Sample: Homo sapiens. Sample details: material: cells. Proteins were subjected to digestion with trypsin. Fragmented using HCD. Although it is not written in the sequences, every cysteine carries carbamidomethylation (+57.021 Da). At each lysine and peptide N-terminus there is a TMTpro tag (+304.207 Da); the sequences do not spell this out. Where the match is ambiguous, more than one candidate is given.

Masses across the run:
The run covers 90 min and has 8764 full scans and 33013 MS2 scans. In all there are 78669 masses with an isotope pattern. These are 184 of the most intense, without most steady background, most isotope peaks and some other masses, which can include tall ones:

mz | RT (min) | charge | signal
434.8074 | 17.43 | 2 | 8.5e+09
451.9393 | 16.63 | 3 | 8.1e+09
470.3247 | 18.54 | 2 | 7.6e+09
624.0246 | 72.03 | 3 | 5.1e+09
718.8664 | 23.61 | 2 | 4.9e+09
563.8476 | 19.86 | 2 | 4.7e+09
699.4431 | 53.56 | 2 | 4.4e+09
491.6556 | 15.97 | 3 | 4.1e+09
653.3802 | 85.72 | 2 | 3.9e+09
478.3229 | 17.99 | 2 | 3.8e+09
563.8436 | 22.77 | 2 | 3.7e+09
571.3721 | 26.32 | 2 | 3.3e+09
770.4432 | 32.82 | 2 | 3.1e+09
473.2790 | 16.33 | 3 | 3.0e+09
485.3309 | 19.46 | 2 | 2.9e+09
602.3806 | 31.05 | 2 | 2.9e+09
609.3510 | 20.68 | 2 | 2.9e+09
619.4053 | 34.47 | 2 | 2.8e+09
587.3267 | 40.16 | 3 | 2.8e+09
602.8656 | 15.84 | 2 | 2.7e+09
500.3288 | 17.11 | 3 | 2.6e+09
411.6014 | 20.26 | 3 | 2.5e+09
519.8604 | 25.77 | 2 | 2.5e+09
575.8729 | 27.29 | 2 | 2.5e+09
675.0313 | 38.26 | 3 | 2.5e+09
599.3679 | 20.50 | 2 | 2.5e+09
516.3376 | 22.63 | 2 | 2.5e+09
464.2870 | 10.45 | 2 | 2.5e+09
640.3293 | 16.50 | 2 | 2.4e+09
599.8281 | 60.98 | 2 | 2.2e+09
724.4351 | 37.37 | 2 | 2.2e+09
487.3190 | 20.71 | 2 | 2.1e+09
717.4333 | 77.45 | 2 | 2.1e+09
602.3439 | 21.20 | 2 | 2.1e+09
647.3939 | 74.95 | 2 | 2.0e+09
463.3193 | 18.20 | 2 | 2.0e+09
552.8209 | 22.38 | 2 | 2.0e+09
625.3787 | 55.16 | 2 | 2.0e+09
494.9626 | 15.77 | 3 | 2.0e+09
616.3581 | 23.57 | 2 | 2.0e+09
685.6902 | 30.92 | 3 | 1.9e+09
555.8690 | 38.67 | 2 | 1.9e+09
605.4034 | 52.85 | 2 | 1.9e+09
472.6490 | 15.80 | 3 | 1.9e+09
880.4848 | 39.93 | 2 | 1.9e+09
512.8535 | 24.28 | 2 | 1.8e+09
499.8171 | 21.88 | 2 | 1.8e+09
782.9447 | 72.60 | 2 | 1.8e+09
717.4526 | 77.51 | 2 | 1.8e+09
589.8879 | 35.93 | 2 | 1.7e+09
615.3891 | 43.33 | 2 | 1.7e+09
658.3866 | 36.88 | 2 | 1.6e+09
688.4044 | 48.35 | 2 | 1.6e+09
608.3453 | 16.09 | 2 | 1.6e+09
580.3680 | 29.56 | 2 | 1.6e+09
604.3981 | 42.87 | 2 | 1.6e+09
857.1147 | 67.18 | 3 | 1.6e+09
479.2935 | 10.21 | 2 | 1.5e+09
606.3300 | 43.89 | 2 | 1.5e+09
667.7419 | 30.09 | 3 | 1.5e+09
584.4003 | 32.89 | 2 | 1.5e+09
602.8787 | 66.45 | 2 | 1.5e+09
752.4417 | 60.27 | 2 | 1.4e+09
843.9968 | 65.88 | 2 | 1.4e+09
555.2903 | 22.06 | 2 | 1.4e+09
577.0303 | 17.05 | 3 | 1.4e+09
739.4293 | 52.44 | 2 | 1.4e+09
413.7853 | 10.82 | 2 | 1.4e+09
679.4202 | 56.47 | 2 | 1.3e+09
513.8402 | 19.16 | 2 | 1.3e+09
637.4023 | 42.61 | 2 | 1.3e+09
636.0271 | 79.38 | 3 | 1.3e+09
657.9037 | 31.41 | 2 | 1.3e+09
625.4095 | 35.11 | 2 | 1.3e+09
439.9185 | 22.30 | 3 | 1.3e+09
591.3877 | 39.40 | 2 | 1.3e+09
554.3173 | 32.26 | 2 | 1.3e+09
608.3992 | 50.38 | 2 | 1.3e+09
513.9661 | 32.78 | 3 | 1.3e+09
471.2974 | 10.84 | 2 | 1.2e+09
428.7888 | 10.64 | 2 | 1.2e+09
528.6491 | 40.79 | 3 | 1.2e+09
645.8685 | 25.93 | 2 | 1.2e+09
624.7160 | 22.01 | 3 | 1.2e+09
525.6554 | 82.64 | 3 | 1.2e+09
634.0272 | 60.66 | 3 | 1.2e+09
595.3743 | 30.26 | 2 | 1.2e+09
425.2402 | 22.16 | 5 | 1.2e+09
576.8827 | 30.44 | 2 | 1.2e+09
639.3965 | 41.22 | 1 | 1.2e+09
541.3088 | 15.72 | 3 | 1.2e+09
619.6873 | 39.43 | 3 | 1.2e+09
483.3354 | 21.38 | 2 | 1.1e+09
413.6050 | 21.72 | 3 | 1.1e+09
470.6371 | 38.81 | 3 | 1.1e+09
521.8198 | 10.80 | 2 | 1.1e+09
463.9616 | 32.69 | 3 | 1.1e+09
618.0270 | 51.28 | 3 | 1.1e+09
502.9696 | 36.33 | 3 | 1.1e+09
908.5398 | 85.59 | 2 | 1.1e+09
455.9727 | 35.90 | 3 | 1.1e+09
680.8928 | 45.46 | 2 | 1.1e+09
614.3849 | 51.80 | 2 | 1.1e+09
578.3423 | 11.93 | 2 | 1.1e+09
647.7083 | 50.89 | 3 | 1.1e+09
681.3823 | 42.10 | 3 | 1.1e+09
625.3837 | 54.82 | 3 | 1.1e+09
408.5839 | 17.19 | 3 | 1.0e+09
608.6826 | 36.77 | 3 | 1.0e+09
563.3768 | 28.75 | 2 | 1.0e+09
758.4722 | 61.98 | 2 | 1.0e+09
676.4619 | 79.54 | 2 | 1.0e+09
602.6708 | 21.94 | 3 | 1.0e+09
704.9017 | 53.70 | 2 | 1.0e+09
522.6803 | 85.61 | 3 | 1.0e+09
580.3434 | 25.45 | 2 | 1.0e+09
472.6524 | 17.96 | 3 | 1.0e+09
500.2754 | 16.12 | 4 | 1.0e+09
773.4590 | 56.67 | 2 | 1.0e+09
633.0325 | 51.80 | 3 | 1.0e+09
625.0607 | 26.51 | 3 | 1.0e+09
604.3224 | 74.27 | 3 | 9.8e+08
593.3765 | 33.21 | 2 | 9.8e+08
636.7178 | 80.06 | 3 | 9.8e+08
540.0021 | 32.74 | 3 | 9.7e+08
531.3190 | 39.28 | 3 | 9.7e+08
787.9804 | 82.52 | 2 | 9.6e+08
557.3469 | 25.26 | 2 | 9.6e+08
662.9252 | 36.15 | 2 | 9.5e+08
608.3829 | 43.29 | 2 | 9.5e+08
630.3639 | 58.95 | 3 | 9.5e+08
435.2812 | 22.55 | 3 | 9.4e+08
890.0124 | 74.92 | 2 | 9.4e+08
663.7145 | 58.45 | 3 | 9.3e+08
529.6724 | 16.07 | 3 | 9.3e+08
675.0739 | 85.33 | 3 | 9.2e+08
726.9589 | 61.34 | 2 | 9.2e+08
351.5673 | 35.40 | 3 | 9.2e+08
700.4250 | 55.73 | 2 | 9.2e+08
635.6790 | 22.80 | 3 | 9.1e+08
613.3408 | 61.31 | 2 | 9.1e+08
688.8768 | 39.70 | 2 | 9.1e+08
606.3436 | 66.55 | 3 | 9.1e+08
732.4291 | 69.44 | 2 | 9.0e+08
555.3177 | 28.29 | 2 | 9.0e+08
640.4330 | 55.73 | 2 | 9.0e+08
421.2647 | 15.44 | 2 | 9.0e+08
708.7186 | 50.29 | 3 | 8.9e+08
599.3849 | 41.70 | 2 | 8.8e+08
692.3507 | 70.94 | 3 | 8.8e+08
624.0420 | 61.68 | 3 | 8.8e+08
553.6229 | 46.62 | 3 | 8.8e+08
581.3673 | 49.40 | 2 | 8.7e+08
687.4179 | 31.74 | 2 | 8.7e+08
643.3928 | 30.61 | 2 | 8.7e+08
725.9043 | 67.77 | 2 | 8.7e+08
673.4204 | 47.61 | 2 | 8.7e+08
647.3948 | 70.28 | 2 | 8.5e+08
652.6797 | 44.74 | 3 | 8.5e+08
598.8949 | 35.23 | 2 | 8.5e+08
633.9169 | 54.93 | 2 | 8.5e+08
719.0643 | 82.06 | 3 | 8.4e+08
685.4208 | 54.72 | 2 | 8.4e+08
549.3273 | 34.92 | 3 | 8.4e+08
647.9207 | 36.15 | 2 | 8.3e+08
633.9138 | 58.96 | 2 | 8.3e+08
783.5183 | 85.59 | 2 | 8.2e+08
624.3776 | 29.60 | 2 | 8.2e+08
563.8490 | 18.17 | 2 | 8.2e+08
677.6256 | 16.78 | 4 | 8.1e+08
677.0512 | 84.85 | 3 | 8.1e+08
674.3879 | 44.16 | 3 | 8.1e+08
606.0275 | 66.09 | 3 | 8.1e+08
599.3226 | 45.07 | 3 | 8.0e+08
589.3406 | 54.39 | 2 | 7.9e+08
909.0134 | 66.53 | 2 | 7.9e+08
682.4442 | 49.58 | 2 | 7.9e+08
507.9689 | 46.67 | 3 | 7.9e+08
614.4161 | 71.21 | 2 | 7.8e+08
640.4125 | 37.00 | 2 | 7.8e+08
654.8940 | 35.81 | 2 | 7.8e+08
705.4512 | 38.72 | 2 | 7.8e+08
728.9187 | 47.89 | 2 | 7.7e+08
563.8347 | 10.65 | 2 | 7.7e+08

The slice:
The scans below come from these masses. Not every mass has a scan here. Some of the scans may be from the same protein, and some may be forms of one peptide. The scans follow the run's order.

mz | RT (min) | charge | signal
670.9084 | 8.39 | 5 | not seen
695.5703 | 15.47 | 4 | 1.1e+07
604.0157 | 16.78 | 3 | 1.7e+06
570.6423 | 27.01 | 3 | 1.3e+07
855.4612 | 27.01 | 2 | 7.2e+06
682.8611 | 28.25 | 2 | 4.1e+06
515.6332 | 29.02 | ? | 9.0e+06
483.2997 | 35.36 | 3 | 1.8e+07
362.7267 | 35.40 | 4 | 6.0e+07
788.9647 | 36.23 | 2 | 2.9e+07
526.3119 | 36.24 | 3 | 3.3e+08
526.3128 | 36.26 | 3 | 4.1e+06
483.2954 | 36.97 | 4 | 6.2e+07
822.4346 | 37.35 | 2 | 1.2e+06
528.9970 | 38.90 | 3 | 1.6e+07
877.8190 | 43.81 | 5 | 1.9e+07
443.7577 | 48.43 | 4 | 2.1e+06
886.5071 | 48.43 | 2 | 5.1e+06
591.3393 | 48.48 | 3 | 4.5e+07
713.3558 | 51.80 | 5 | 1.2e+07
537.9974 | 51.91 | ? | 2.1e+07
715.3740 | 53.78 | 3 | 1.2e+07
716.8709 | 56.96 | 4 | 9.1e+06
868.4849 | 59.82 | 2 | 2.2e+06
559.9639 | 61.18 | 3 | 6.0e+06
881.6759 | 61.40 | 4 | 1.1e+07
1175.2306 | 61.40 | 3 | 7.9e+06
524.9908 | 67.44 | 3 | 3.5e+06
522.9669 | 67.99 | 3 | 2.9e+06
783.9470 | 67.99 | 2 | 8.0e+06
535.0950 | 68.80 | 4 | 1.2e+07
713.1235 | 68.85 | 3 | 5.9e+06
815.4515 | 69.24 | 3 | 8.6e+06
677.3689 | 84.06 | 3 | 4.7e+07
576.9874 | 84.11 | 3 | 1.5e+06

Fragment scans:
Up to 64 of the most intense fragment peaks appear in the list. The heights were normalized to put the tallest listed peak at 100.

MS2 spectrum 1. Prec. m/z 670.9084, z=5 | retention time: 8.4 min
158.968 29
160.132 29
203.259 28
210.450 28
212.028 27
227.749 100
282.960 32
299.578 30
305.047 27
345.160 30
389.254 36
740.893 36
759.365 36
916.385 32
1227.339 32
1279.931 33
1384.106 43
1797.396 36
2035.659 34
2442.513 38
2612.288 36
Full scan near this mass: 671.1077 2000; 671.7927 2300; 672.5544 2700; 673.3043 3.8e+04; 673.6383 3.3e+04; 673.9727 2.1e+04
Assigned peaks: none
ID: unidentified

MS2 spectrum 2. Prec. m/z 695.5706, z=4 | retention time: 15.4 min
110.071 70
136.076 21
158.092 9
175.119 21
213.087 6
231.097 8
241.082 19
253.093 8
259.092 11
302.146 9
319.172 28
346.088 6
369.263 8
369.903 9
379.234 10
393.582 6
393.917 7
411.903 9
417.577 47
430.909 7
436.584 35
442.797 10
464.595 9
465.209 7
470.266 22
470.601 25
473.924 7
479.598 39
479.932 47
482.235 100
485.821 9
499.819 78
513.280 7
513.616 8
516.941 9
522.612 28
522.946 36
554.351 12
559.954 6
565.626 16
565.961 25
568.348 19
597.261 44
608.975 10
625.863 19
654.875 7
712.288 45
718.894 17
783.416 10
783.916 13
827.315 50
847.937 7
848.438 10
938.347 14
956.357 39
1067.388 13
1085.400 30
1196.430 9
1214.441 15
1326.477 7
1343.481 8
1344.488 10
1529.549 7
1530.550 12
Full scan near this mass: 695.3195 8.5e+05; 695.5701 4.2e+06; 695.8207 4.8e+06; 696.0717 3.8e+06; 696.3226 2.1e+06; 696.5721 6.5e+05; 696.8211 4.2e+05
Assigned peaks: y1 175.119 | y3 319.172 | y4 482.235 | y5 597.261 | y6 712.288 | y7 827.315 | y8 956.357 | y9 1085.400 | y10 1214.441 | y11 1343.481 | y13 1529.549 | b1 2+ 369.263 | b2 2+ 442.797 | b3 2+ 499.819 | b4 2+ 568.348 | b4 3+ 379.234 | b5 2+ 625.863 | b5 3+ 417.577 | b6 3+ 436.584 | b7 2+ 718.894 | b7 3+ 479.598 | b8 2+ 783.416 | b8 3+ 522.612 | b9 2+ 847.937 | b9 3+ 565.626 | y1-NH3 158.092 | y3-NH3 302.146 | y4-NH3 465.209 | y8-H2O 938.347 | y9-H2O 1067.388 | y10-H2O 1196.430 | int(EE-CO) 231.097 | int(EE-H2O) 241.082 | int(HD) 253.093 | int(EE) 259.092 | int(DDD) 346.088 | Imm-H 110.071 | Imm-Y 136.076 | b7 3+ isotope 479.932 | b8 3+ isotope 522.946 | b9 3+ isotope 565.961 | b8 2+ isotope 783.916 | b9 2+ isotope 848.438 | y11 isotope 1344.488 | y13 isotope 1530.550
ID: KFNHDGEEEEEDDDYGSR
Posterior probability: 0.99
Competing matches: none close

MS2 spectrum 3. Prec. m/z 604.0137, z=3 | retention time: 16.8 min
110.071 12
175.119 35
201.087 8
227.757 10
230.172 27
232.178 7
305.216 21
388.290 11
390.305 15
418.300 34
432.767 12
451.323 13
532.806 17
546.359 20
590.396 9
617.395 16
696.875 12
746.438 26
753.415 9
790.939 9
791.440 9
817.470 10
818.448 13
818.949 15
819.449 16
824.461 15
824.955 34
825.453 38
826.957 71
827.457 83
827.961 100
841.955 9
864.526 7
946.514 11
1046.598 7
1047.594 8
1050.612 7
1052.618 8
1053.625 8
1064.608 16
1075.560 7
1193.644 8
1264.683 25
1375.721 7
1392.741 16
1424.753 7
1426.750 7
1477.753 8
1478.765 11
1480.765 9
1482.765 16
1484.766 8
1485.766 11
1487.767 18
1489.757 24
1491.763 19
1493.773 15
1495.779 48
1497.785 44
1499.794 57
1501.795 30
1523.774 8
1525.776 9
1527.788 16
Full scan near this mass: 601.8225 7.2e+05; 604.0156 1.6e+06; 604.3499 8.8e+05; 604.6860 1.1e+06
Assigned peaks: y1 175.119 | y4 864.526 | y4 2+ 432.767 | y6 1064.608 | y6 2+ 532.806 | y7 1193.644 | y8 1264.683 | y9 1392.741 | y9 2+ 696.875 | b1 418.300 | b2 546.359 | b3 617.395 | b4 746.438 | b5 817.470 | b6 946.514 | b7 1075.560 | y2-NH3 590.396 | y6-H2O 1046.598 | y9-NH3 1375.721 | a1 390.305 | int(EEQK) 819.449 | cleaved tag 305.216 | y6-H2O isotope 1047.594
ID: LQAEAEEQKR
Posterior probability: 0.99
Competing matches: none close

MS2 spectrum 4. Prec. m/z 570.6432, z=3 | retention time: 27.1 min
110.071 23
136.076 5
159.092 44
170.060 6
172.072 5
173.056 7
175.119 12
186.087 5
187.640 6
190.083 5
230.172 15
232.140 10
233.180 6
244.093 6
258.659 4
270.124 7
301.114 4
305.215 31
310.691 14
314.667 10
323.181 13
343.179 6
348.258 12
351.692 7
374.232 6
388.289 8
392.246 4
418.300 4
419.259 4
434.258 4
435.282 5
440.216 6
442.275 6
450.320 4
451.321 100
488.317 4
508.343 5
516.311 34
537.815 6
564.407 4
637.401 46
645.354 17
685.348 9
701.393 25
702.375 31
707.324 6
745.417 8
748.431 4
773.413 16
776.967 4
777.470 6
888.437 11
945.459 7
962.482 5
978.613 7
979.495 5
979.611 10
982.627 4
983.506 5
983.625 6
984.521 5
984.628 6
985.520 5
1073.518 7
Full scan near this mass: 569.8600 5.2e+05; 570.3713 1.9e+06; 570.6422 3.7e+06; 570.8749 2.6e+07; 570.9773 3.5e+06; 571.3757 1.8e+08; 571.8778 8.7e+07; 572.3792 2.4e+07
Assigned peaks: y1 451.321 | y2 637.401 | b2 516.311 | b3 645.354 | b4 702.375 | b5 773.413 | b6 888.437 | b7 945.459 | b8 1073.518 | y2-NH3 2+ 310.691 | y3-NH3 748.431 | b4-NH3 685.348 | a2 488.317 | a5 745.417 | int(DG) 173.056 | int(GQ) 186.087 | int(NE) 244.093 | int(NEG) 301.114 | Imm-W 159.092 | cleaved tag 305.215
ID: PNEGADGQWK
Posterior probability: 0.99
Competing matches: none close

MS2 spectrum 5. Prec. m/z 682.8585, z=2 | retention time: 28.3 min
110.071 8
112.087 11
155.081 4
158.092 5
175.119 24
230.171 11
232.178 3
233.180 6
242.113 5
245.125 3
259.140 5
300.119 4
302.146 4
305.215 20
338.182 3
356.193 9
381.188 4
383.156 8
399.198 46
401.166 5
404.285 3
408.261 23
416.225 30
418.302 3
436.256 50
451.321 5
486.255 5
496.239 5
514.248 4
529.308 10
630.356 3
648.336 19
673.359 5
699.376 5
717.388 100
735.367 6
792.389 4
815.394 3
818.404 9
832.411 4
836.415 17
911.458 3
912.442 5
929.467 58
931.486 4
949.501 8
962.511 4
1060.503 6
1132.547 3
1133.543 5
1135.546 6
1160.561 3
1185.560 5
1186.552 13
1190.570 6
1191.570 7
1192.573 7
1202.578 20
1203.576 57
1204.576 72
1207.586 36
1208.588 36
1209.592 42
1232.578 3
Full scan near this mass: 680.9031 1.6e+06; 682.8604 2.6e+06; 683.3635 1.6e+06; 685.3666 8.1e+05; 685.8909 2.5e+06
Assigned peaks: y1 175.119 | y4 416.225 | y5 529.308 | y6 630.356 | y7 717.388 | y8 832.411 | y9 929.467 | b1 436.256 | b3 648.336 | b4 735.367 | b5 836.415 | b6 949.501 | y1-NH3 158.092 | y2-NH3 245.125 | y3-NH3 302.146 | y4-NH3 399.198 | y7-H2O 699.376 | y8-NH3 815.394 | y9-H2O 911.458 | y9-NH3 912.442 | b5-H2O 818.404 | b6-H2O 931.486 | a1 408.261 | int(PG) 155.081 | int(PGS) 242.113 | int(PDS) 300.119 | int(PDST) 401.166 | int(PDSTL) 514.248 | Imm-R-NH3 112.087 | cleaved tag 305.215
ID: MPDSTLPGSR
Posterior probability: 0.90
Competing matches: none close

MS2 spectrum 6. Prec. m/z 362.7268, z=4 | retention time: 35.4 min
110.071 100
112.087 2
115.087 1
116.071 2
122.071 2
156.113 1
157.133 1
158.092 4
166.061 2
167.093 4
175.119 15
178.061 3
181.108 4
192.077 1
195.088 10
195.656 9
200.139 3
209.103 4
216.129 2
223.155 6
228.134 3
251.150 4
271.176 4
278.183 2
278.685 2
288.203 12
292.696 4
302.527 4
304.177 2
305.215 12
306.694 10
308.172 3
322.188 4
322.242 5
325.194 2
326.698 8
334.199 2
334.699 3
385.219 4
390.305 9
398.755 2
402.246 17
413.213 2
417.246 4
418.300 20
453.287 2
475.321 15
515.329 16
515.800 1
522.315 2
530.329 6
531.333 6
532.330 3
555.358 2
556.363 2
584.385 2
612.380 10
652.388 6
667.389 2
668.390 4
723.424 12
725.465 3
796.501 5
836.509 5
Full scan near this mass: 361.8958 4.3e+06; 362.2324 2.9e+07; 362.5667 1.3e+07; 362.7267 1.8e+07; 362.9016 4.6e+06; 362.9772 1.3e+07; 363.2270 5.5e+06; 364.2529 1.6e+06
Assigned peaks: y1 175.119 | y2 288.203 | y3 402.246 | y4 515.329 | y5 652.388 | y5 2+ 326.698 | y6 723.424 | y7 836.509 | y8 3+ 325.194 | y9 2+ 515.800 | b1 418.300 | b2 475.321 | b3 612.380 | b3 2+ 306.694 | b4 725.465 | b5 796.501 | b5 2+ 398.755 | y1-NH3 158.092 | y2-NH3 271.176 | y3-NH3 385.219 | a1 390.305 | a3 584.385 | int(GH-CO) 167.093 | int(AH-CO) 181.108 | int(GH) 195.088 | int(LN-CO) 200.139 | int(AH) 209.103 | int(HI-CO) 223.155 | int(LN) 228.134 | int(HI) 251.150 | int(GHI) 308.172 | int(HIA) 322.188 | Imm-H 110.071 | Imm-R-NH3 112.087 | cleaved tag 305.215
ID: IGHIAHLNLR
Posterior probability: 0.99
Competing matches: none close

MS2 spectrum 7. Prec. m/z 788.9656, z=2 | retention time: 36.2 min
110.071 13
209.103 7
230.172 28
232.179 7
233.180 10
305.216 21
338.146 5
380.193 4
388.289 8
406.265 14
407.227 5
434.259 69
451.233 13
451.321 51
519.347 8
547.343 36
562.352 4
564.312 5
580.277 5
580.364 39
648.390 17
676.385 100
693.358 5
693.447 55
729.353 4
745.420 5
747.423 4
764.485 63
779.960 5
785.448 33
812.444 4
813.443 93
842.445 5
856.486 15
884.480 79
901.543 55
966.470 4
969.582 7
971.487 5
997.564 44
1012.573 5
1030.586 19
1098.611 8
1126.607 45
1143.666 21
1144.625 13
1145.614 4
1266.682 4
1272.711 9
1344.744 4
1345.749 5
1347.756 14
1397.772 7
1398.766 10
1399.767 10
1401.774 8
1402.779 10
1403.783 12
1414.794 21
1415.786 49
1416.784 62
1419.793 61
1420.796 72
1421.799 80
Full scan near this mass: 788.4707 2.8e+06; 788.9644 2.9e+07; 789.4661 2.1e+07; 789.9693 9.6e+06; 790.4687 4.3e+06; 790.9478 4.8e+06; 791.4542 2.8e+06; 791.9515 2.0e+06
Assigned peaks: y1 451.321 | y2 580.364 | y3 693.447 | y4 764.485 | y5 901.543 | y6 1030.586 | y7 1143.666 | b1 434.259 | b2 547.343 | b3 676.385 | b4 813.443 | b4 2+ 407.227 | b5 884.480 | b6 997.564 | b7 1126.607 | y2-H2O 562.352 | y6-H2O 1012.573 | a1 406.265 | a2 519.347 | a3 648.390 | a4 785.448 | a5 856.486 | a7 1098.611 | p-H2O 2+ 779.960 | int(HA) 209.103 | int(EHA) 338.146 | int(LEH) 380.193 | int(LEHA) 451.233 | Imm-H 110.071 | cleaved tag 305.216
ID: ELEHALEK
Posterior probability: 0.99
Competing matches: none close

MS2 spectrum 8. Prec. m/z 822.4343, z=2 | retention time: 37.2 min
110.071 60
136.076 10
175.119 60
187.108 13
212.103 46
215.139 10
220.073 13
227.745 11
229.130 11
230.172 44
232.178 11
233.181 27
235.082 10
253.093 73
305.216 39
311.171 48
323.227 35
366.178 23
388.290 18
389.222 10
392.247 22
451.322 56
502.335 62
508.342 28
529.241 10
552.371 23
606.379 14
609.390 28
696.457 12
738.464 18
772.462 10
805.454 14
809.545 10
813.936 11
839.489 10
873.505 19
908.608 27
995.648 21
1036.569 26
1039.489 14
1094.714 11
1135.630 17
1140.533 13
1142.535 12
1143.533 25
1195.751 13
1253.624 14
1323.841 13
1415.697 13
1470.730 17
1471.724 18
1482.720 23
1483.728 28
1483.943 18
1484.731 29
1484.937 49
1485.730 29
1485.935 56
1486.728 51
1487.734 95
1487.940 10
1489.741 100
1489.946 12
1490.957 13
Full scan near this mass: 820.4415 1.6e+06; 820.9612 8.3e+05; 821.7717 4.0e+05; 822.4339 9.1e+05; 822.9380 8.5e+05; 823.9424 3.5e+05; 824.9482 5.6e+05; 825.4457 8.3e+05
Assigned peaks: y1 175.119 | y4 502.335 | b1 392.247 | b3 606.379 | b8 1142.535 | cleaved tag 305.216
ID: SLTSCSSDITLR
Posterior probability: 0.90
Competing matches: none close

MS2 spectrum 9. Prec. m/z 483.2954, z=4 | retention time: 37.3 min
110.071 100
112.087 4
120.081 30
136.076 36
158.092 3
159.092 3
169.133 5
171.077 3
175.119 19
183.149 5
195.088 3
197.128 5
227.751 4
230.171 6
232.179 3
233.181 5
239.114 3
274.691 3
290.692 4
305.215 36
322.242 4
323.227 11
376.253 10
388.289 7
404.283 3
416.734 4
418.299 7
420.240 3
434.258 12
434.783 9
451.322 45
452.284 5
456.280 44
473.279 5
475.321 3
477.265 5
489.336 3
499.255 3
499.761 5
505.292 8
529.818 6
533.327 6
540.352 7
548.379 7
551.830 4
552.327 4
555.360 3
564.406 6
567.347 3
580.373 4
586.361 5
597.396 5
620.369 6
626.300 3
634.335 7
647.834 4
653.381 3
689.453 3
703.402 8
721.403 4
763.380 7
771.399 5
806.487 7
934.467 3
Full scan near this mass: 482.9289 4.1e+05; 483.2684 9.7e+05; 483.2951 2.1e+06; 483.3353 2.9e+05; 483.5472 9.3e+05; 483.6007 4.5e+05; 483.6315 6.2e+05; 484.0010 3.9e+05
Assigned peaks: none
ID: unknown

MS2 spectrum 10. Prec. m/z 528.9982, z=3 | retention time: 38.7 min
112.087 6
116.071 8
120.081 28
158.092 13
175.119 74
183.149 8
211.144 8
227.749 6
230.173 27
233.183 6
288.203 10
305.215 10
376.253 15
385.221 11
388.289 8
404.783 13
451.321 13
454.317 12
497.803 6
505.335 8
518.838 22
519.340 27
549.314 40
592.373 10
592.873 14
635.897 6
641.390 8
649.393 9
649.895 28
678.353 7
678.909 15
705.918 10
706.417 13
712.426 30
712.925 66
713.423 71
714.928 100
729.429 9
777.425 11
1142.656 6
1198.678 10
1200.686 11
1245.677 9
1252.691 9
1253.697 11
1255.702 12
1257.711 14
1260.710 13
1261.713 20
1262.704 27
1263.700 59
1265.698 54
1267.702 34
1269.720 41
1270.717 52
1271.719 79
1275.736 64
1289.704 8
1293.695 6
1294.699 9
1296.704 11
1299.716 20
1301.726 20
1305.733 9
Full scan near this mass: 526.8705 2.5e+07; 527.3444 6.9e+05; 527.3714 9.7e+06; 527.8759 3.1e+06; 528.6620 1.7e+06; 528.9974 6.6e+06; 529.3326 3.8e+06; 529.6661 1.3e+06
Assigned peaks: y1 175.119 | y2 288.203 | y4 549.314 | y5 678.353 | y6 777.425 | b1 376.253 | b2 2+ 404.783 | b3 2+ 454.317 | b4 2+ 518.838 | b5 2+ 592.373 | b6 2+ 649.393 | y1-NH3 158.092 | y3-NH3 385.221 | Imm-R-NH3 112.087 | Imm-F 120.081 | cleaved tag 305.215 | b4 2+ isotope 519.340 | b5 2+ isotope 592.873
ID: AKVEFNIR
Posterior probability: 0.99
Competing matches: none close

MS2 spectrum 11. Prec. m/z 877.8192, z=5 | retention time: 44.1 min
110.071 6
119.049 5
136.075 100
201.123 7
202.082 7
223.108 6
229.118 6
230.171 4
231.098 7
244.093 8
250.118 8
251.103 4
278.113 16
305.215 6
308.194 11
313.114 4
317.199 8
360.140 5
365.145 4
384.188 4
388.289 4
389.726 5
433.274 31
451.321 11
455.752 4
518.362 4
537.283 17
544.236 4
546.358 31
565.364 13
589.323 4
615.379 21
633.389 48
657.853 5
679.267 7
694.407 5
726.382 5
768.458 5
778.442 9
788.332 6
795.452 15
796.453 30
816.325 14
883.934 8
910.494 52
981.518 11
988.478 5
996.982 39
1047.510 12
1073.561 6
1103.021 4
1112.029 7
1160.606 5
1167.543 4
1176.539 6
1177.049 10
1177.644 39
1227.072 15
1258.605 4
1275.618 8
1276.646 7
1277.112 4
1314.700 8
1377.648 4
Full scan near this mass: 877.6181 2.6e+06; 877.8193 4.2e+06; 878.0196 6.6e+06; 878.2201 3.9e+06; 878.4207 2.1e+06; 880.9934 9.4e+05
Assigned peaks: y1 451.321 | y2 565.364 | y3 694.407 | y4 795.452 | y6 981.518 | y8 1177.644 | y8 2+ 589.323 | y9 1314.700 | y9 2+ 657.853 | y10 2+ 726.382 | y13 2+ 883.934 | y15 2+ 996.982 | y16 2+ 1047.510 | y17 2+ 1112.029 | y19 2+ 1227.072 | b1 433.274 | b2 546.358 | b3 633.389 | b4 796.453 | b5 910.494 | b6 1073.561 | b8 1275.618 | y15-NH3 2+ 988.478 | y17-H2O 2+ 1103.021 | y18-H2O 2+ 1167.543 | b3-H2O 615.379 | b4-H2O 778.442 | a2 518.362 | a4 768.458 | int(IS) 201.123 | int(SN) 202.082 | int(SY-CO) 223.108 | int(DL) 229.118 | int(TE) 231.098 | int(DQ) 244.093 | int(YN-CO) 250.118 | int(SY) 251.103 | int(YN) 278.113 | int(TEE) 360.140 | int(SYN) 365.145 | int(PEGEEH) 679.267 | Imm-H 110.071 | Imm-Y 136.075 | cleaved tag 305.215
ID: QISYNYSDLDQSNVTEETPEGEEHHPVADTENK picked at isotope +1
Posterior probability: 0.80
Competing matches: QISYNYSDLDQSN(+0.98)VTEETPEGEEHHPVADTENK (0.10)

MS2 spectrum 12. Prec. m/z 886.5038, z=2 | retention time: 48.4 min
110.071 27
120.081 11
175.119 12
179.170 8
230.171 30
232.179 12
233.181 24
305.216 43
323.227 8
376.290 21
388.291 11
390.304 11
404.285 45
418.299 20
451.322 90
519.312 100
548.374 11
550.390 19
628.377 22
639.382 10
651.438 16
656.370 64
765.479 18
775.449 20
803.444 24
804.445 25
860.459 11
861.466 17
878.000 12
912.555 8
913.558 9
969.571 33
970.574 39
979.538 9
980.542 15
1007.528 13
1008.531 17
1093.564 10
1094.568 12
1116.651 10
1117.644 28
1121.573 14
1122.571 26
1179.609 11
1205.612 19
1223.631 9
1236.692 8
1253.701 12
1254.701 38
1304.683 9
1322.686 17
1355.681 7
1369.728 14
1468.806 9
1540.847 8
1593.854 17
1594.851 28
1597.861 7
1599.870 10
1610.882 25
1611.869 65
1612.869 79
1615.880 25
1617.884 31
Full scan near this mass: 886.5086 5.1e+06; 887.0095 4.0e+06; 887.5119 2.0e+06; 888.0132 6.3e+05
Assigned peaks: y1 451.322 | y2 550.390 | y3 651.438 | y4 765.479 | y5 912.555 | y6 969.571 | y7 1116.651 | y8 1253.701 | b1 404.285 | b2 519.312 | b3 656.370 | b4 803.444 | b5 860.459 | b6 1007.528 | b7 1121.573 | a1 376.290 | a3 628.377 | a4 775.449 | a6 979.538 | p-NH3 2+ 878.000 | Imm-H 110.071 | Imm-F 120.081 | cleaved tag 305.216 | y5 isotope 913.558 | y6 isotope 970.574
ID: VDHFGFNTVK
Posterior probability: 0.99
Competing matches: none close

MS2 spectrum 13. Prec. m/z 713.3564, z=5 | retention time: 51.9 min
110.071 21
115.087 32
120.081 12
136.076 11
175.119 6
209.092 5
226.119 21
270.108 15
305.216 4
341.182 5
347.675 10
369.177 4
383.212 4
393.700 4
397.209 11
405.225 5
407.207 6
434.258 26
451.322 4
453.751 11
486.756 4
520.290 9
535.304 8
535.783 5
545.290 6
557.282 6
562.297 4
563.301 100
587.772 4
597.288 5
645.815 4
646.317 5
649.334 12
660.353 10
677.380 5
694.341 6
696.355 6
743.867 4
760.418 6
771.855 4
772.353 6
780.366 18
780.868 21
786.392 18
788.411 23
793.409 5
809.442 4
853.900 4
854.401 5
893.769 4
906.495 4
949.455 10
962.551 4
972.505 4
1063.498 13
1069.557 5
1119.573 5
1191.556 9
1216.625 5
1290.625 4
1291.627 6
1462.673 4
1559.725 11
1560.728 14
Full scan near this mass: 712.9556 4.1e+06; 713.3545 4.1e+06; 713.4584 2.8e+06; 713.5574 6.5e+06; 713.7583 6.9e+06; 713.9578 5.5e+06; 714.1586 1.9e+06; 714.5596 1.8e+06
Assigned peaks: y1 175.119 | y3 407.207 | y4 520.290 | y5 649.334 | y6 786.392 | y6 2+ 393.700 | y7 949.455 | y8 1063.498 | y9 1191.556 | y10 1290.625 | y10 2+ 645.815 | y12 1462.673 | y13 1559.725 | y13 2+ 780.366 | y14 2+ 853.900 | b1 434.258 | b2 563.301 | b3 660.353 | b4 788.411 | y9-NH3 2+ 587.772 | y13-NH3 2+ 771.855 | b2-H2O 545.290 | a2 535.304 | a4 760.418 | int(PQ) 226.119 | int(PGD) 270.108 | int(PGDV) 369.177 | int(PPPQH) 557.282 | int(PPQHH) 597.288 | int(PPPQHH) 694.341 | int(PPQHHV) 696.355 | Imm-H 110.071 | Imm-F 120.081 | Imm-Y 136.076 | cleaved tag 305.216 | y10 2+ isotope 646.317 | y13-NH3 2+ isotope 772.353 | y13 2+ isotope 780.868 | y14 2+ isotope 854.401 | y10 isotope 1291.627 | y13 isotope 1560.728
ID: EEPQPPPQHHVLYFPGDVQNYHEIMTR
Posterior probability: 0.99
Competing matches: none close

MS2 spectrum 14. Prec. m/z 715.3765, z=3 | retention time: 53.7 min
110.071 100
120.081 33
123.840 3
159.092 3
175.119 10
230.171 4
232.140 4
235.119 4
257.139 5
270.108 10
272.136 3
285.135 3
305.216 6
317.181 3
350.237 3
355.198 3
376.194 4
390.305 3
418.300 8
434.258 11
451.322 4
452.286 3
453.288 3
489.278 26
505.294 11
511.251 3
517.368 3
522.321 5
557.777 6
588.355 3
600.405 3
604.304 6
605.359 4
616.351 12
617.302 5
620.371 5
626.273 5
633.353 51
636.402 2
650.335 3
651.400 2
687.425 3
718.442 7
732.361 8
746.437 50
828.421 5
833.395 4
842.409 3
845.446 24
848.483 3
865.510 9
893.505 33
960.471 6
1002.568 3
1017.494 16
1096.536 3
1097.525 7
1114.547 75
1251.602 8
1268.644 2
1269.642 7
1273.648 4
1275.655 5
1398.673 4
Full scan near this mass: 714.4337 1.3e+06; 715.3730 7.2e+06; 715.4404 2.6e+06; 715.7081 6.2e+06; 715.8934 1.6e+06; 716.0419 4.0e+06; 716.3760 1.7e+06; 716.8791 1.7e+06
Assigned peaks: y1 175.119 | y3 376.194 | y4 489.278 | y5 604.304 | y6 732.361 | y7 845.446 | y8 960.471 | y9 1017.494 | y10 1114.547 | y10 2+ 557.777 | y11 1251.602 | y12 1398.673 | b1 434.258 | b2 505.294 | b3 633.353 | b4 746.437 | b5 893.505 | b9 2+ 650.335 | b12 2+ 828.421 | y2-NH3 272.136 | y10-H2O 1096.536 | y10-NH3 1097.525 | y11-H2O 2+ 617.302 | a3 605.359 | a4 718.442 | a5 865.510 | int(HP) 235.119 | int(FH-CO) 257.139 | int(PGD) 270.108 | int(FH) 285.135 | int(PGDLQ) 511.251 | int(PGDLQD) 626.273 | Imm-H 110.071 | Imm-F 120.081 | cleaved tag 305.216
ID: EAQLFHPGDLQDLSNR
Posterior probability: 0.99
Competing matches: none close

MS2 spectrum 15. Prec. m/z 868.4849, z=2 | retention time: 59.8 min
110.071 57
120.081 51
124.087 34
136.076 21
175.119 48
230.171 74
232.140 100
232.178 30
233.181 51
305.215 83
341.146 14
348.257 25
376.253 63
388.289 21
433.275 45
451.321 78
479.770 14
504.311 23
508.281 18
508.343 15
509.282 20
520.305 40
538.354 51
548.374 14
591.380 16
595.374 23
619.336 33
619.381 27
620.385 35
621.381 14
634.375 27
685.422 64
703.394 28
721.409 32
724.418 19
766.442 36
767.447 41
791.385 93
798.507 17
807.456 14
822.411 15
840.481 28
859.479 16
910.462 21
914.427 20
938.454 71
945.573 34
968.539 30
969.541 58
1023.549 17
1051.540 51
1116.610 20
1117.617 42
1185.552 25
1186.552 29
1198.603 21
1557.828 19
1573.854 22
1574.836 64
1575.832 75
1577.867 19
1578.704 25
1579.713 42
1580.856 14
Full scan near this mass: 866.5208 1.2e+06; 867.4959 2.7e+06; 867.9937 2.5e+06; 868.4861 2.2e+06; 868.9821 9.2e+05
Assigned peaks: y1 451.321 | y2 538.354 | y3 685.422 | y4 798.507 | y5 945.573 | y7 1117.617 | b1 376.253 | b2 504.311 | b3 619.336 | b5 791.385 | b6 938.454 | b7 1051.540 | b8 1198.603 | a1 348.257 | a6 910.462 | a7 1023.549 | p-H2O 2+ 859.479 | Imm-F 120.081 | cleaved tag 305.215
ID: AQDGDFIFSK
Posterior probability: 0.99
Competing matches: none close

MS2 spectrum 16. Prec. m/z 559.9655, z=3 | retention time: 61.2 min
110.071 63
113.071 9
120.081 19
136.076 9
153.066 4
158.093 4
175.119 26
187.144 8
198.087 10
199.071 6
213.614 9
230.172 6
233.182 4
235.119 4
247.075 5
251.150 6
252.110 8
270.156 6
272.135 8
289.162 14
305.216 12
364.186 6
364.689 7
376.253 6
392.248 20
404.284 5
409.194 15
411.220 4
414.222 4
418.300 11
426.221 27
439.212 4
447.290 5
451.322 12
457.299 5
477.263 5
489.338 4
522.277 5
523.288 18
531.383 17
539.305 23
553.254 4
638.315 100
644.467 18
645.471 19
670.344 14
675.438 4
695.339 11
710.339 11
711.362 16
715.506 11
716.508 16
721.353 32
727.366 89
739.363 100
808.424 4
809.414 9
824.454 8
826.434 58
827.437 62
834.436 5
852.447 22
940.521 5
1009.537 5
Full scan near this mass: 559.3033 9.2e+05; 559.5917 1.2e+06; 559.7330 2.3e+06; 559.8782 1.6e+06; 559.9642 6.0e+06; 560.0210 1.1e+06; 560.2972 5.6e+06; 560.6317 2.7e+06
Assigned peaks: y1 175.119 | y2 289.162 | y3 426.221 | y3 2+ 213.614 | y4 539.305 | y4 2+ 270.156 | y5 670.344 | y6 727.366 | y6 2+ 364.186 | y7 826.434 | b1 392.248 | b2 523.288 | b3 638.315 | b4 739.363 | b5 852.447 | y1-NH3 158.093 | y2-NH3 272.135 | y3-NH3 409.194 | y4-NH3 522.277 | y6-NH3 710.339 | y7-NH3 809.414 | b4-H2O 721.353 | b5-H2O 834.436 | a4 711.362 | a5 824.454 | int(MD) 247.075 | int(LH) 251.150 | int(HN) 252.110 | int(GMLH) 439.212 | Imm-H 110.071 | cleaved tag 305.216
ID: SMDTIVGMLHNR
Posterior probability: 0.99
Competing matches: none close

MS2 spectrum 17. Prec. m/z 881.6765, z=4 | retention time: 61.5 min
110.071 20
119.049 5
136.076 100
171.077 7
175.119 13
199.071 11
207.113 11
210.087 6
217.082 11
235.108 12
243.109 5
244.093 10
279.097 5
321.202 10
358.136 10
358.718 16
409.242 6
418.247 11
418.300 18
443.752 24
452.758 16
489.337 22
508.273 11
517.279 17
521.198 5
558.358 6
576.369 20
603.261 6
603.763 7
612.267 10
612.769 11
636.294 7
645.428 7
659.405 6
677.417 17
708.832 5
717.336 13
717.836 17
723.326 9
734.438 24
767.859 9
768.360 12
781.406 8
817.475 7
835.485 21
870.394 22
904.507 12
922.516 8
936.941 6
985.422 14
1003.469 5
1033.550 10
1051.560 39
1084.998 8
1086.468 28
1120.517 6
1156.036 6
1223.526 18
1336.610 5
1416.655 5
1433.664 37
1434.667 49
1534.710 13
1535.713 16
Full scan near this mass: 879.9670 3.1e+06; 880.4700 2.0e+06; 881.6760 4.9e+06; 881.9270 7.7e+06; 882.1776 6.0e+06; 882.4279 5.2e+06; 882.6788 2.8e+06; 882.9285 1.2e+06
Assigned peaks: y1 175.119 | y6 636.294 | y7 723.326 | y8 870.394 | y9 985.422 | y10 1086.468 | y11 1223.526 | y11 2+ 612.267 | y12 1336.610 | y13 1433.664 | y13 2+ 717.336 | y14 1534.710 | y14 2+ 767.859 | b1 418.300 | b2 489.337 | b3 576.369 | b4 677.417 | b5 734.438 | b6 835.485 | b7 922.516 | b8 1051.560 | y11-H2O 2+ 603.261 | y17-NH3 2+ 936.941 | b3-H2O 558.358 | b4-H2O 659.405 | b6-H2O 817.475 | b7-H2O 904.507 | b8-H2O 1033.550 | int(SE-H2O) 199.071 | int(YA-CO) 207.113 | int(SE) 217.082 | int(YA) 235.108 | int(QN) 243.109 | int(DQ) 244.093 | int(YD) 279.097 | int(DQN) 358.136 | int(YDQN) 521.198 | Imm-H 110.071 | Imm-Y 136.076 | y11-H2O 2+ isotope 603.763 | y11 2+ isotope 612.769 | y13 2+ isotope 717.836 | y14 2+ isotope 768.360 | y13 isotope 1434.667 | y14 isotope 1535.713
ID: LASTGTSEYAAYDQNITPLHTDFSGSSTER
Posterior probability: 0.99
Competing matches: none close

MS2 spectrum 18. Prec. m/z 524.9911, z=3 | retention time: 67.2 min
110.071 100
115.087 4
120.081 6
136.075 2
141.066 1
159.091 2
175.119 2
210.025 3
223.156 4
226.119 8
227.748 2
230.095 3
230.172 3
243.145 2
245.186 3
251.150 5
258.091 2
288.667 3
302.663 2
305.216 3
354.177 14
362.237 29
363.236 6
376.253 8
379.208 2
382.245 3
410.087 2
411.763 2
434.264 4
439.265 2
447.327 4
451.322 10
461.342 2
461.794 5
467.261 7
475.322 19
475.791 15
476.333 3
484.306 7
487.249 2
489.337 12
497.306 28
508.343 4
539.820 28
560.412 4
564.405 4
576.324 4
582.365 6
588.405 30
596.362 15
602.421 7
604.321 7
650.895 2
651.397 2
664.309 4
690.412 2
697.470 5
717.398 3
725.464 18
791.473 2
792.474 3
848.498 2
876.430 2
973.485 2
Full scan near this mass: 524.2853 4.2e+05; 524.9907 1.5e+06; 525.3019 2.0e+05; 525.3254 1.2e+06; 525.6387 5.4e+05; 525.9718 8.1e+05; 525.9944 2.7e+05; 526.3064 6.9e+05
Assigned peaks: y2 245.186 | y3 382.245 | y7 848.498 | b1 362.237 | b2 475.322 | b3 588.405 | b4 725.464 | b4 2+ 363.236 | b5 2+ 411.763 | b6 2+ 475.791 | b7 2+ 539.820 | b8 2+ 596.362 | a2 447.327 | a3 560.412 | a4 697.470 | int(LH-CO) 223.156 | int(PQ) 226.119 | int(LH) 251.150 | int(PQQ) 354.177 | int(QLH) 379.208 | int(PQQL) 467.261 | int(PQQLH) 604.321 | Imm-H 110.071 | cleaved tag 305.216
ID: GLLHPQQLHLL
Posterior probability: 0.99
Competing matches: none close

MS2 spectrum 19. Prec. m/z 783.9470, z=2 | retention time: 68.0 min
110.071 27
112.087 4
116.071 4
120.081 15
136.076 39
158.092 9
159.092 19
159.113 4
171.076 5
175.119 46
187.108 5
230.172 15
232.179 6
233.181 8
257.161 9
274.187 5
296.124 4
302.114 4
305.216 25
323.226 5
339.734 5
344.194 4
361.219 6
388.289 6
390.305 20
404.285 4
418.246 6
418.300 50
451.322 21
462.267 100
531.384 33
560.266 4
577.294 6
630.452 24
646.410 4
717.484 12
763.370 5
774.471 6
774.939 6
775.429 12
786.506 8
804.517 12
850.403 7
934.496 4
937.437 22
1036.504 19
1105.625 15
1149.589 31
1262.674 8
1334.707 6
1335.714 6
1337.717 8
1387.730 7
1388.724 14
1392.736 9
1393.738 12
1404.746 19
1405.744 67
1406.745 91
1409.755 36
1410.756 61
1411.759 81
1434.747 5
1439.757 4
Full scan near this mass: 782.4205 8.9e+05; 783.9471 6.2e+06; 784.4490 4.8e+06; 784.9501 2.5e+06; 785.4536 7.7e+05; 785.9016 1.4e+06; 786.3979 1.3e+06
Assigned peaks: y1 175.119 | y2 274.187 | y3 361.219 | y4 462.267 | y5 577.294 | y6 763.370 | y7 850.403 | y8 937.437 | y9 1036.504 | y10 1149.589 | b1 418.300 | b2 531.384 | b3 630.452 | b4 717.484 | b5 804.517 | b7 1105.625 | y1-NH3 158.092 | y2-NH3 257.161 | y3-NH3 344.194 | y5-NH3 560.266 | b5-H2O 786.506 | a1 390.305 | p-H2O 2+ 774.939 | p-NH3 2+ 775.429 | int(VS-CO) 159.113 | int(VS) 187.108 | int(WD) 302.114 | Imm-R-NH3 112.087 | Imm-W 159.092 | cleaved tag 305.216
ID: LLVSSWDTSVR
Posterior probability: 0.99
Competing matches: none close

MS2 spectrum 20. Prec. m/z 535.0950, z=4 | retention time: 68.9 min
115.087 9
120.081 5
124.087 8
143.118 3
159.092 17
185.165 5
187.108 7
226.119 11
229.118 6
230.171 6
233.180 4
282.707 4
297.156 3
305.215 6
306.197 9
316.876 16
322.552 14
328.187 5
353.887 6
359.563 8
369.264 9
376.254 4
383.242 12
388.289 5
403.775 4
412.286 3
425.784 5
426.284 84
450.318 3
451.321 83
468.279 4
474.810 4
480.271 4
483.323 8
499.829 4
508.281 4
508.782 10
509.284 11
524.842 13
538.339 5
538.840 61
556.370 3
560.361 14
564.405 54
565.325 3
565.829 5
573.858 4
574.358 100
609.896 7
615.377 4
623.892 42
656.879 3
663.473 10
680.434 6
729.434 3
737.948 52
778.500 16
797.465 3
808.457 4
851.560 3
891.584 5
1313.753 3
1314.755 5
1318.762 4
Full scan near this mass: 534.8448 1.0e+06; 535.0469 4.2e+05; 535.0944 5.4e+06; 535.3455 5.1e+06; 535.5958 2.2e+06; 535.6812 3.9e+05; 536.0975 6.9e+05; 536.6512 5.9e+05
Assigned peaks: y1 451.321 | y2 564.405 | y2 2+ 282.707 | y3 663.473 | y4 778.500 | y5 891.584 | b1 2+ 369.264 | b2 851.560 | b2 2+ 426.284 | b3 2+ 474.810 | b4 2+ 538.840 | b5 2+ 574.358 | b6 2+ 623.892 | b7 2+ 680.434 | b8 2+ 737.948 | b6-NH3 2+ 615.377 | b8-NH3 2+ 729.434 | int(PQ) 226.119 | int(LD) 229.118 | int(PQA) 297.156 | int(VLD) 328.187 | cleaved tag 305.215
ID: KNPQAVLDVLK
Posterior probability: 0.99
Competing matches: none close

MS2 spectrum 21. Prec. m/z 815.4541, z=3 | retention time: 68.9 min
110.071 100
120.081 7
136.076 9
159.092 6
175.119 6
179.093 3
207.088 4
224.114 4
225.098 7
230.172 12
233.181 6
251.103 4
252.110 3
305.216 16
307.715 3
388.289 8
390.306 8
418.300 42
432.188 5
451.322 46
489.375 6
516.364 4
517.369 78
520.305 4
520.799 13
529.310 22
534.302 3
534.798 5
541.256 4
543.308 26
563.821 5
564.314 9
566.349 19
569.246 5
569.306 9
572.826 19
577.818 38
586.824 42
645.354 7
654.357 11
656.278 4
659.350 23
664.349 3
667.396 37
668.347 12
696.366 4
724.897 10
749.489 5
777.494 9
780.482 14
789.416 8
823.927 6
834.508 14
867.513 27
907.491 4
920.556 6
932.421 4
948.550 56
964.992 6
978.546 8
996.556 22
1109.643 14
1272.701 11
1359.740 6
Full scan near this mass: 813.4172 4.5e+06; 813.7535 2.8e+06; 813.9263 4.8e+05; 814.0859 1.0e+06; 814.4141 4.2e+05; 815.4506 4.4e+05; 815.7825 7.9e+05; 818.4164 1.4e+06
Assigned peaks: y1 451.322 | y2 566.349 | y3 667.396 | y4 780.482 | y5 867.513 | y6 996.556 | y7 1109.643 | y8 1272.701 | y9 1359.740 | b1 418.300 | b2 517.369 | b5 834.508 | b6 948.550 | b7 2+ 543.308 | b8 2+ 586.824 | b10 2+ 724.897 | b11 2+ 789.416 | y6-H2O 978.546 | b7-H2O 2+ 534.302 | b7-NH3 2+ 534.798 | b8-H2O 2+ 577.818 | b9-H2O 2+ 659.350 | b12-H2O 2+ 823.927 | a1 390.306 | a2 489.375 | a6 920.556 | int(HS-H2O) 207.088 | int(NH-CO) 224.114 | int(HS) 225.098 | int(SY) 251.103 | int(NH) 252.110 | int(PYGN) 432.188 | int(PYGNH) 569.246 | int(PYGNHS) 656.278 | Imm-H 110.071 | Imm-Y 136.076 | cleaved tag 305.216
ID: LVPYGNHSYLESLTDK
Posterior probability: 0.99
Competing matches: none close

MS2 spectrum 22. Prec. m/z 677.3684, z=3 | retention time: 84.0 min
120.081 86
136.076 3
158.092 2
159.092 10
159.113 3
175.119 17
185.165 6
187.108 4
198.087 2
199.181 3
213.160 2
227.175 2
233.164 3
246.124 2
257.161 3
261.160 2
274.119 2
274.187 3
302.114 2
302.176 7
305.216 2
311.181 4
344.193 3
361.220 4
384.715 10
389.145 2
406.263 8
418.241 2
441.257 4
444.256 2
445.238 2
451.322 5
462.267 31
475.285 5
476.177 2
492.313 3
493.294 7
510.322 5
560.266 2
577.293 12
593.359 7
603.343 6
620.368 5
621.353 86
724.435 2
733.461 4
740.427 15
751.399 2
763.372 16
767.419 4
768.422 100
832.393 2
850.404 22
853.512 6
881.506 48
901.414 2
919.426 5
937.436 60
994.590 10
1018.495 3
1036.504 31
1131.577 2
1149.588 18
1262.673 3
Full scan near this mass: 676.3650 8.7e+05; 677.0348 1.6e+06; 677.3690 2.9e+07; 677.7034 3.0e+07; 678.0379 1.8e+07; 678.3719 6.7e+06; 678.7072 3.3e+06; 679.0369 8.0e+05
Relative to scan 19, this peptide measures about 463.20 Da heavier. Shared peaks include scan 19's y3, y4, y5, y6, y7, y8, y9 and y10. Shifted by that mass: that scan's b1 to 881.506 (b5 here), b2 to 994.590 (b6 here).
Assigned peaks: y1 175.119 | y2 274.187 | y3 361.220 | y4 462.267 | y5 577.293 | y6 763.372 | y7 850.404 | y8 937.436 | y9 1036.504 | y10 1149.588 | y11 1262.673 | b1 406.263 | b2 493.294 | b3 621.353 | b4 768.422 | b5 881.506 | b6 994.590 | y1-NH3 158.092 | y2-NH3 257.161 | y3-NH3 344.193 | y4-H2O 444.256 | y4-NH3 445.238 | y5-NH3 560.266 | y7-H2O 832.393 | y8-H2O 919.426 | y9-H2O 1018.495 | y10-H2O 1131.577 | b2-H2O 475.285 | b3-H2O 603.343 | b4-NH3 751.399 | a3 593.359 | a4 740.427 | a5 853.512 | int(VS-CO) 159.113 | int(LV-CO) 185.165 | int(VS) 187.108 | int(LL-CO) 199.181 | int(LV) 213.160 | int(LL) 227.175 | int(FL-CO) 233.164 | int(SW-CO) 246.124 | int(FL) 261.160 | int(SW) 274.119 | int(WD) 302.114 | int(SWD) 389.145 | int(SSWD) 476.177 | Imm-F 120.081 | Imm-W 159.092 | cleaved tag 305.216
ID: TSQFLLVSSWDTSVR
Posterior probability: 0.99
Competing matches: none close

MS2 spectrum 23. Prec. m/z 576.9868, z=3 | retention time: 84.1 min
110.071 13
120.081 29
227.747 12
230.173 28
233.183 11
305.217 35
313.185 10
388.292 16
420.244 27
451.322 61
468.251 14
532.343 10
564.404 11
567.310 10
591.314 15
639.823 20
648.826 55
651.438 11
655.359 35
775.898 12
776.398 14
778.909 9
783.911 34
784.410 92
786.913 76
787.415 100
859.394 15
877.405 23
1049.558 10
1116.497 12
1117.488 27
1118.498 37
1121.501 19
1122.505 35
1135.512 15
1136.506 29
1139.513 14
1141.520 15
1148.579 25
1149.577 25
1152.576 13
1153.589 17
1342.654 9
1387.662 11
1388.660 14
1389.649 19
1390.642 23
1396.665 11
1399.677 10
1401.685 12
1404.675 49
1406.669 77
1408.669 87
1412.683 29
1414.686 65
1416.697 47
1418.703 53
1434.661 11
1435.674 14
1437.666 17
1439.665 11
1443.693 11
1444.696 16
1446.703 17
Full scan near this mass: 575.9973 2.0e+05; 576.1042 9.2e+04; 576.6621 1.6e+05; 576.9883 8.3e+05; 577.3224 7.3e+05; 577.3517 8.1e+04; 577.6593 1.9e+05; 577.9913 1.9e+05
Assigned peaks: y1 451.322 | y6 1049.558 | y8 2+ 655.359 | b1 420.244 | b2 567.310 | Imm-F 120.081 | cleaved tag 305.217
ID: DFINFISDK with a sodium ion in place of a proton (+21.982 Da) (unlocalised)
Posterior probability: 0.35
Competing matches: other (0.65)

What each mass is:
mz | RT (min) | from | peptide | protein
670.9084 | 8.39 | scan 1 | no label | -
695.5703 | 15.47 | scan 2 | KFNHDGEEEEEDDDYGSR | ZC3H14
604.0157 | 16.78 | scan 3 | LQAEAEEQKR | LMO7
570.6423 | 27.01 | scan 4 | PNEGADGQWK | SERBP1
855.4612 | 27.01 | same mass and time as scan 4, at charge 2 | PNEGADGQWK | SERBP1
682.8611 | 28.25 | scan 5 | MPDSTLPGSR | PTGFRN
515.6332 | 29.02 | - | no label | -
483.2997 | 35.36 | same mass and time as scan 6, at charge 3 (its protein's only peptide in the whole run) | IGHIAHLNLR | TRMT5 (rests on one peptide)
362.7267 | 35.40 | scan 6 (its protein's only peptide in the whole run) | IGHIAHLNLR | TRMT5 (rests on one peptide)
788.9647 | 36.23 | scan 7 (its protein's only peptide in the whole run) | ELEHALEK | HMBS (rests on one peptide)
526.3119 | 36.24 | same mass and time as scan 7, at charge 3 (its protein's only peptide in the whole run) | ELEHALEK | HMBS (rests on one peptide)
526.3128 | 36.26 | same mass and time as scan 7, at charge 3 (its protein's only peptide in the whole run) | ELEHALEK | HMBS (rests on one peptide)
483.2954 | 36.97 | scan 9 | no label | -
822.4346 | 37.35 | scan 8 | SLTSCSSDITLR | LMO7
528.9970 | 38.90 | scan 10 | AKVEFNIR | SERBP1
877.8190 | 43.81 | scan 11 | QISYNYSDLDQSNVTEETPEGEEHHPVADTENK picked at isotope +1 (uncertain) | SERBP1
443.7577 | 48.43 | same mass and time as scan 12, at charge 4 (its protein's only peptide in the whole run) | VDHFGFNTVK | PRCP (rests on one peptide)
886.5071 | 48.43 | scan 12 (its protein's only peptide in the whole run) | VDHFGFNTVK | PRCP (rests on one peptide)
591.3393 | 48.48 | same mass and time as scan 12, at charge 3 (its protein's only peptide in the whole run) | VDHFGFNTVK | PRCP (rests on one peptide)
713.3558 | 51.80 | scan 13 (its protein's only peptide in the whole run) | EEPQPPPQHHVLYFPGDVQNYHEIMTR | C2orf69 (rests on one peptide)
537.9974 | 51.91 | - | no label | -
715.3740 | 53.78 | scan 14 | EAQLFHPGDLQDLSNR | LMO7
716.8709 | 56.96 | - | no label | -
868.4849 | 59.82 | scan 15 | AQDGDFIFSK | PTGFRN
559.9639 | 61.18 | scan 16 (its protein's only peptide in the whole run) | SMDTIVGMLHNR | CDT1 (rests on one peptide)
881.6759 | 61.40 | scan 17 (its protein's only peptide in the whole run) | LASTGTSEYAAYDQNITPLHTDFSGSSTER | INTS14 (rests on one peptide)
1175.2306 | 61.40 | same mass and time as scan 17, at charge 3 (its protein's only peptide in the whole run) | LASTGTSEYAAYDQNITPLHTDFSGSSTER | INTS14 (rests on one peptide)
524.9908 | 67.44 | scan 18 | GLLHPQQLHLL | ZC3H14
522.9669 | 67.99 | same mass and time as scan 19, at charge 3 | LLVSSWDTSVR | BUB3
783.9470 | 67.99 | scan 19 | LLVSSWDTSVR | BUB3
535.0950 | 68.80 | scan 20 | KNPQAVLDVLK | PAK2 (or a close relative)
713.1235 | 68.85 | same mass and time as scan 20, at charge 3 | KNPQAVLDVLK | PAK2 (or a close relative)
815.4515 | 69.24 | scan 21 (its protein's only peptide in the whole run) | LVPYGNHSYLESLTDK | BECN1 (rests on one peptide)
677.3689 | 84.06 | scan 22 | TSQFLLVSSWDTSVR | BUB3
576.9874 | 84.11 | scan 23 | DFINFISDK, carrying a sodium ion in place of a proton (+21.982 Da) at an undetermined site (only a guess) | TMX1, if the peptide is right

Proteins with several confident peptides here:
- Scans 2 and 18: 2 peptides of Zinc finger CCCH domain-containing protein 14 (ZC3H14, Q6PJT7). These scans cover residues 307-324 and 559-569 of its 736 residues.
- Scans 3, 8 and 14: 3 peptides of LIM domain only protein 7 (LMO7, Q8WWI1). These scans cover residues 139-154, 257-268 and 1363-1372 of its 1683 residues.
- Scans 4, 10 and 11: 3 peptides of SERPINE1 mRNA-binding protein 1 (SERBP1, Q8NC51). These scans cover residues 241-273, 302-309 and 311-320 of its 408 residues.
- Scans 5 and 15: 2 peptides of Prostaglandin F2 receptor negative regulator (PTGFRN, Q9P2B2). These scans cover residues 320-329 and 483-492 of its 879 residues.
- Scans 19 and 22: 2 peptides of Mitotic checkpoint protein BUB3 (BUB3, O43684). These scans cover residues 26-40 of its 328 residues.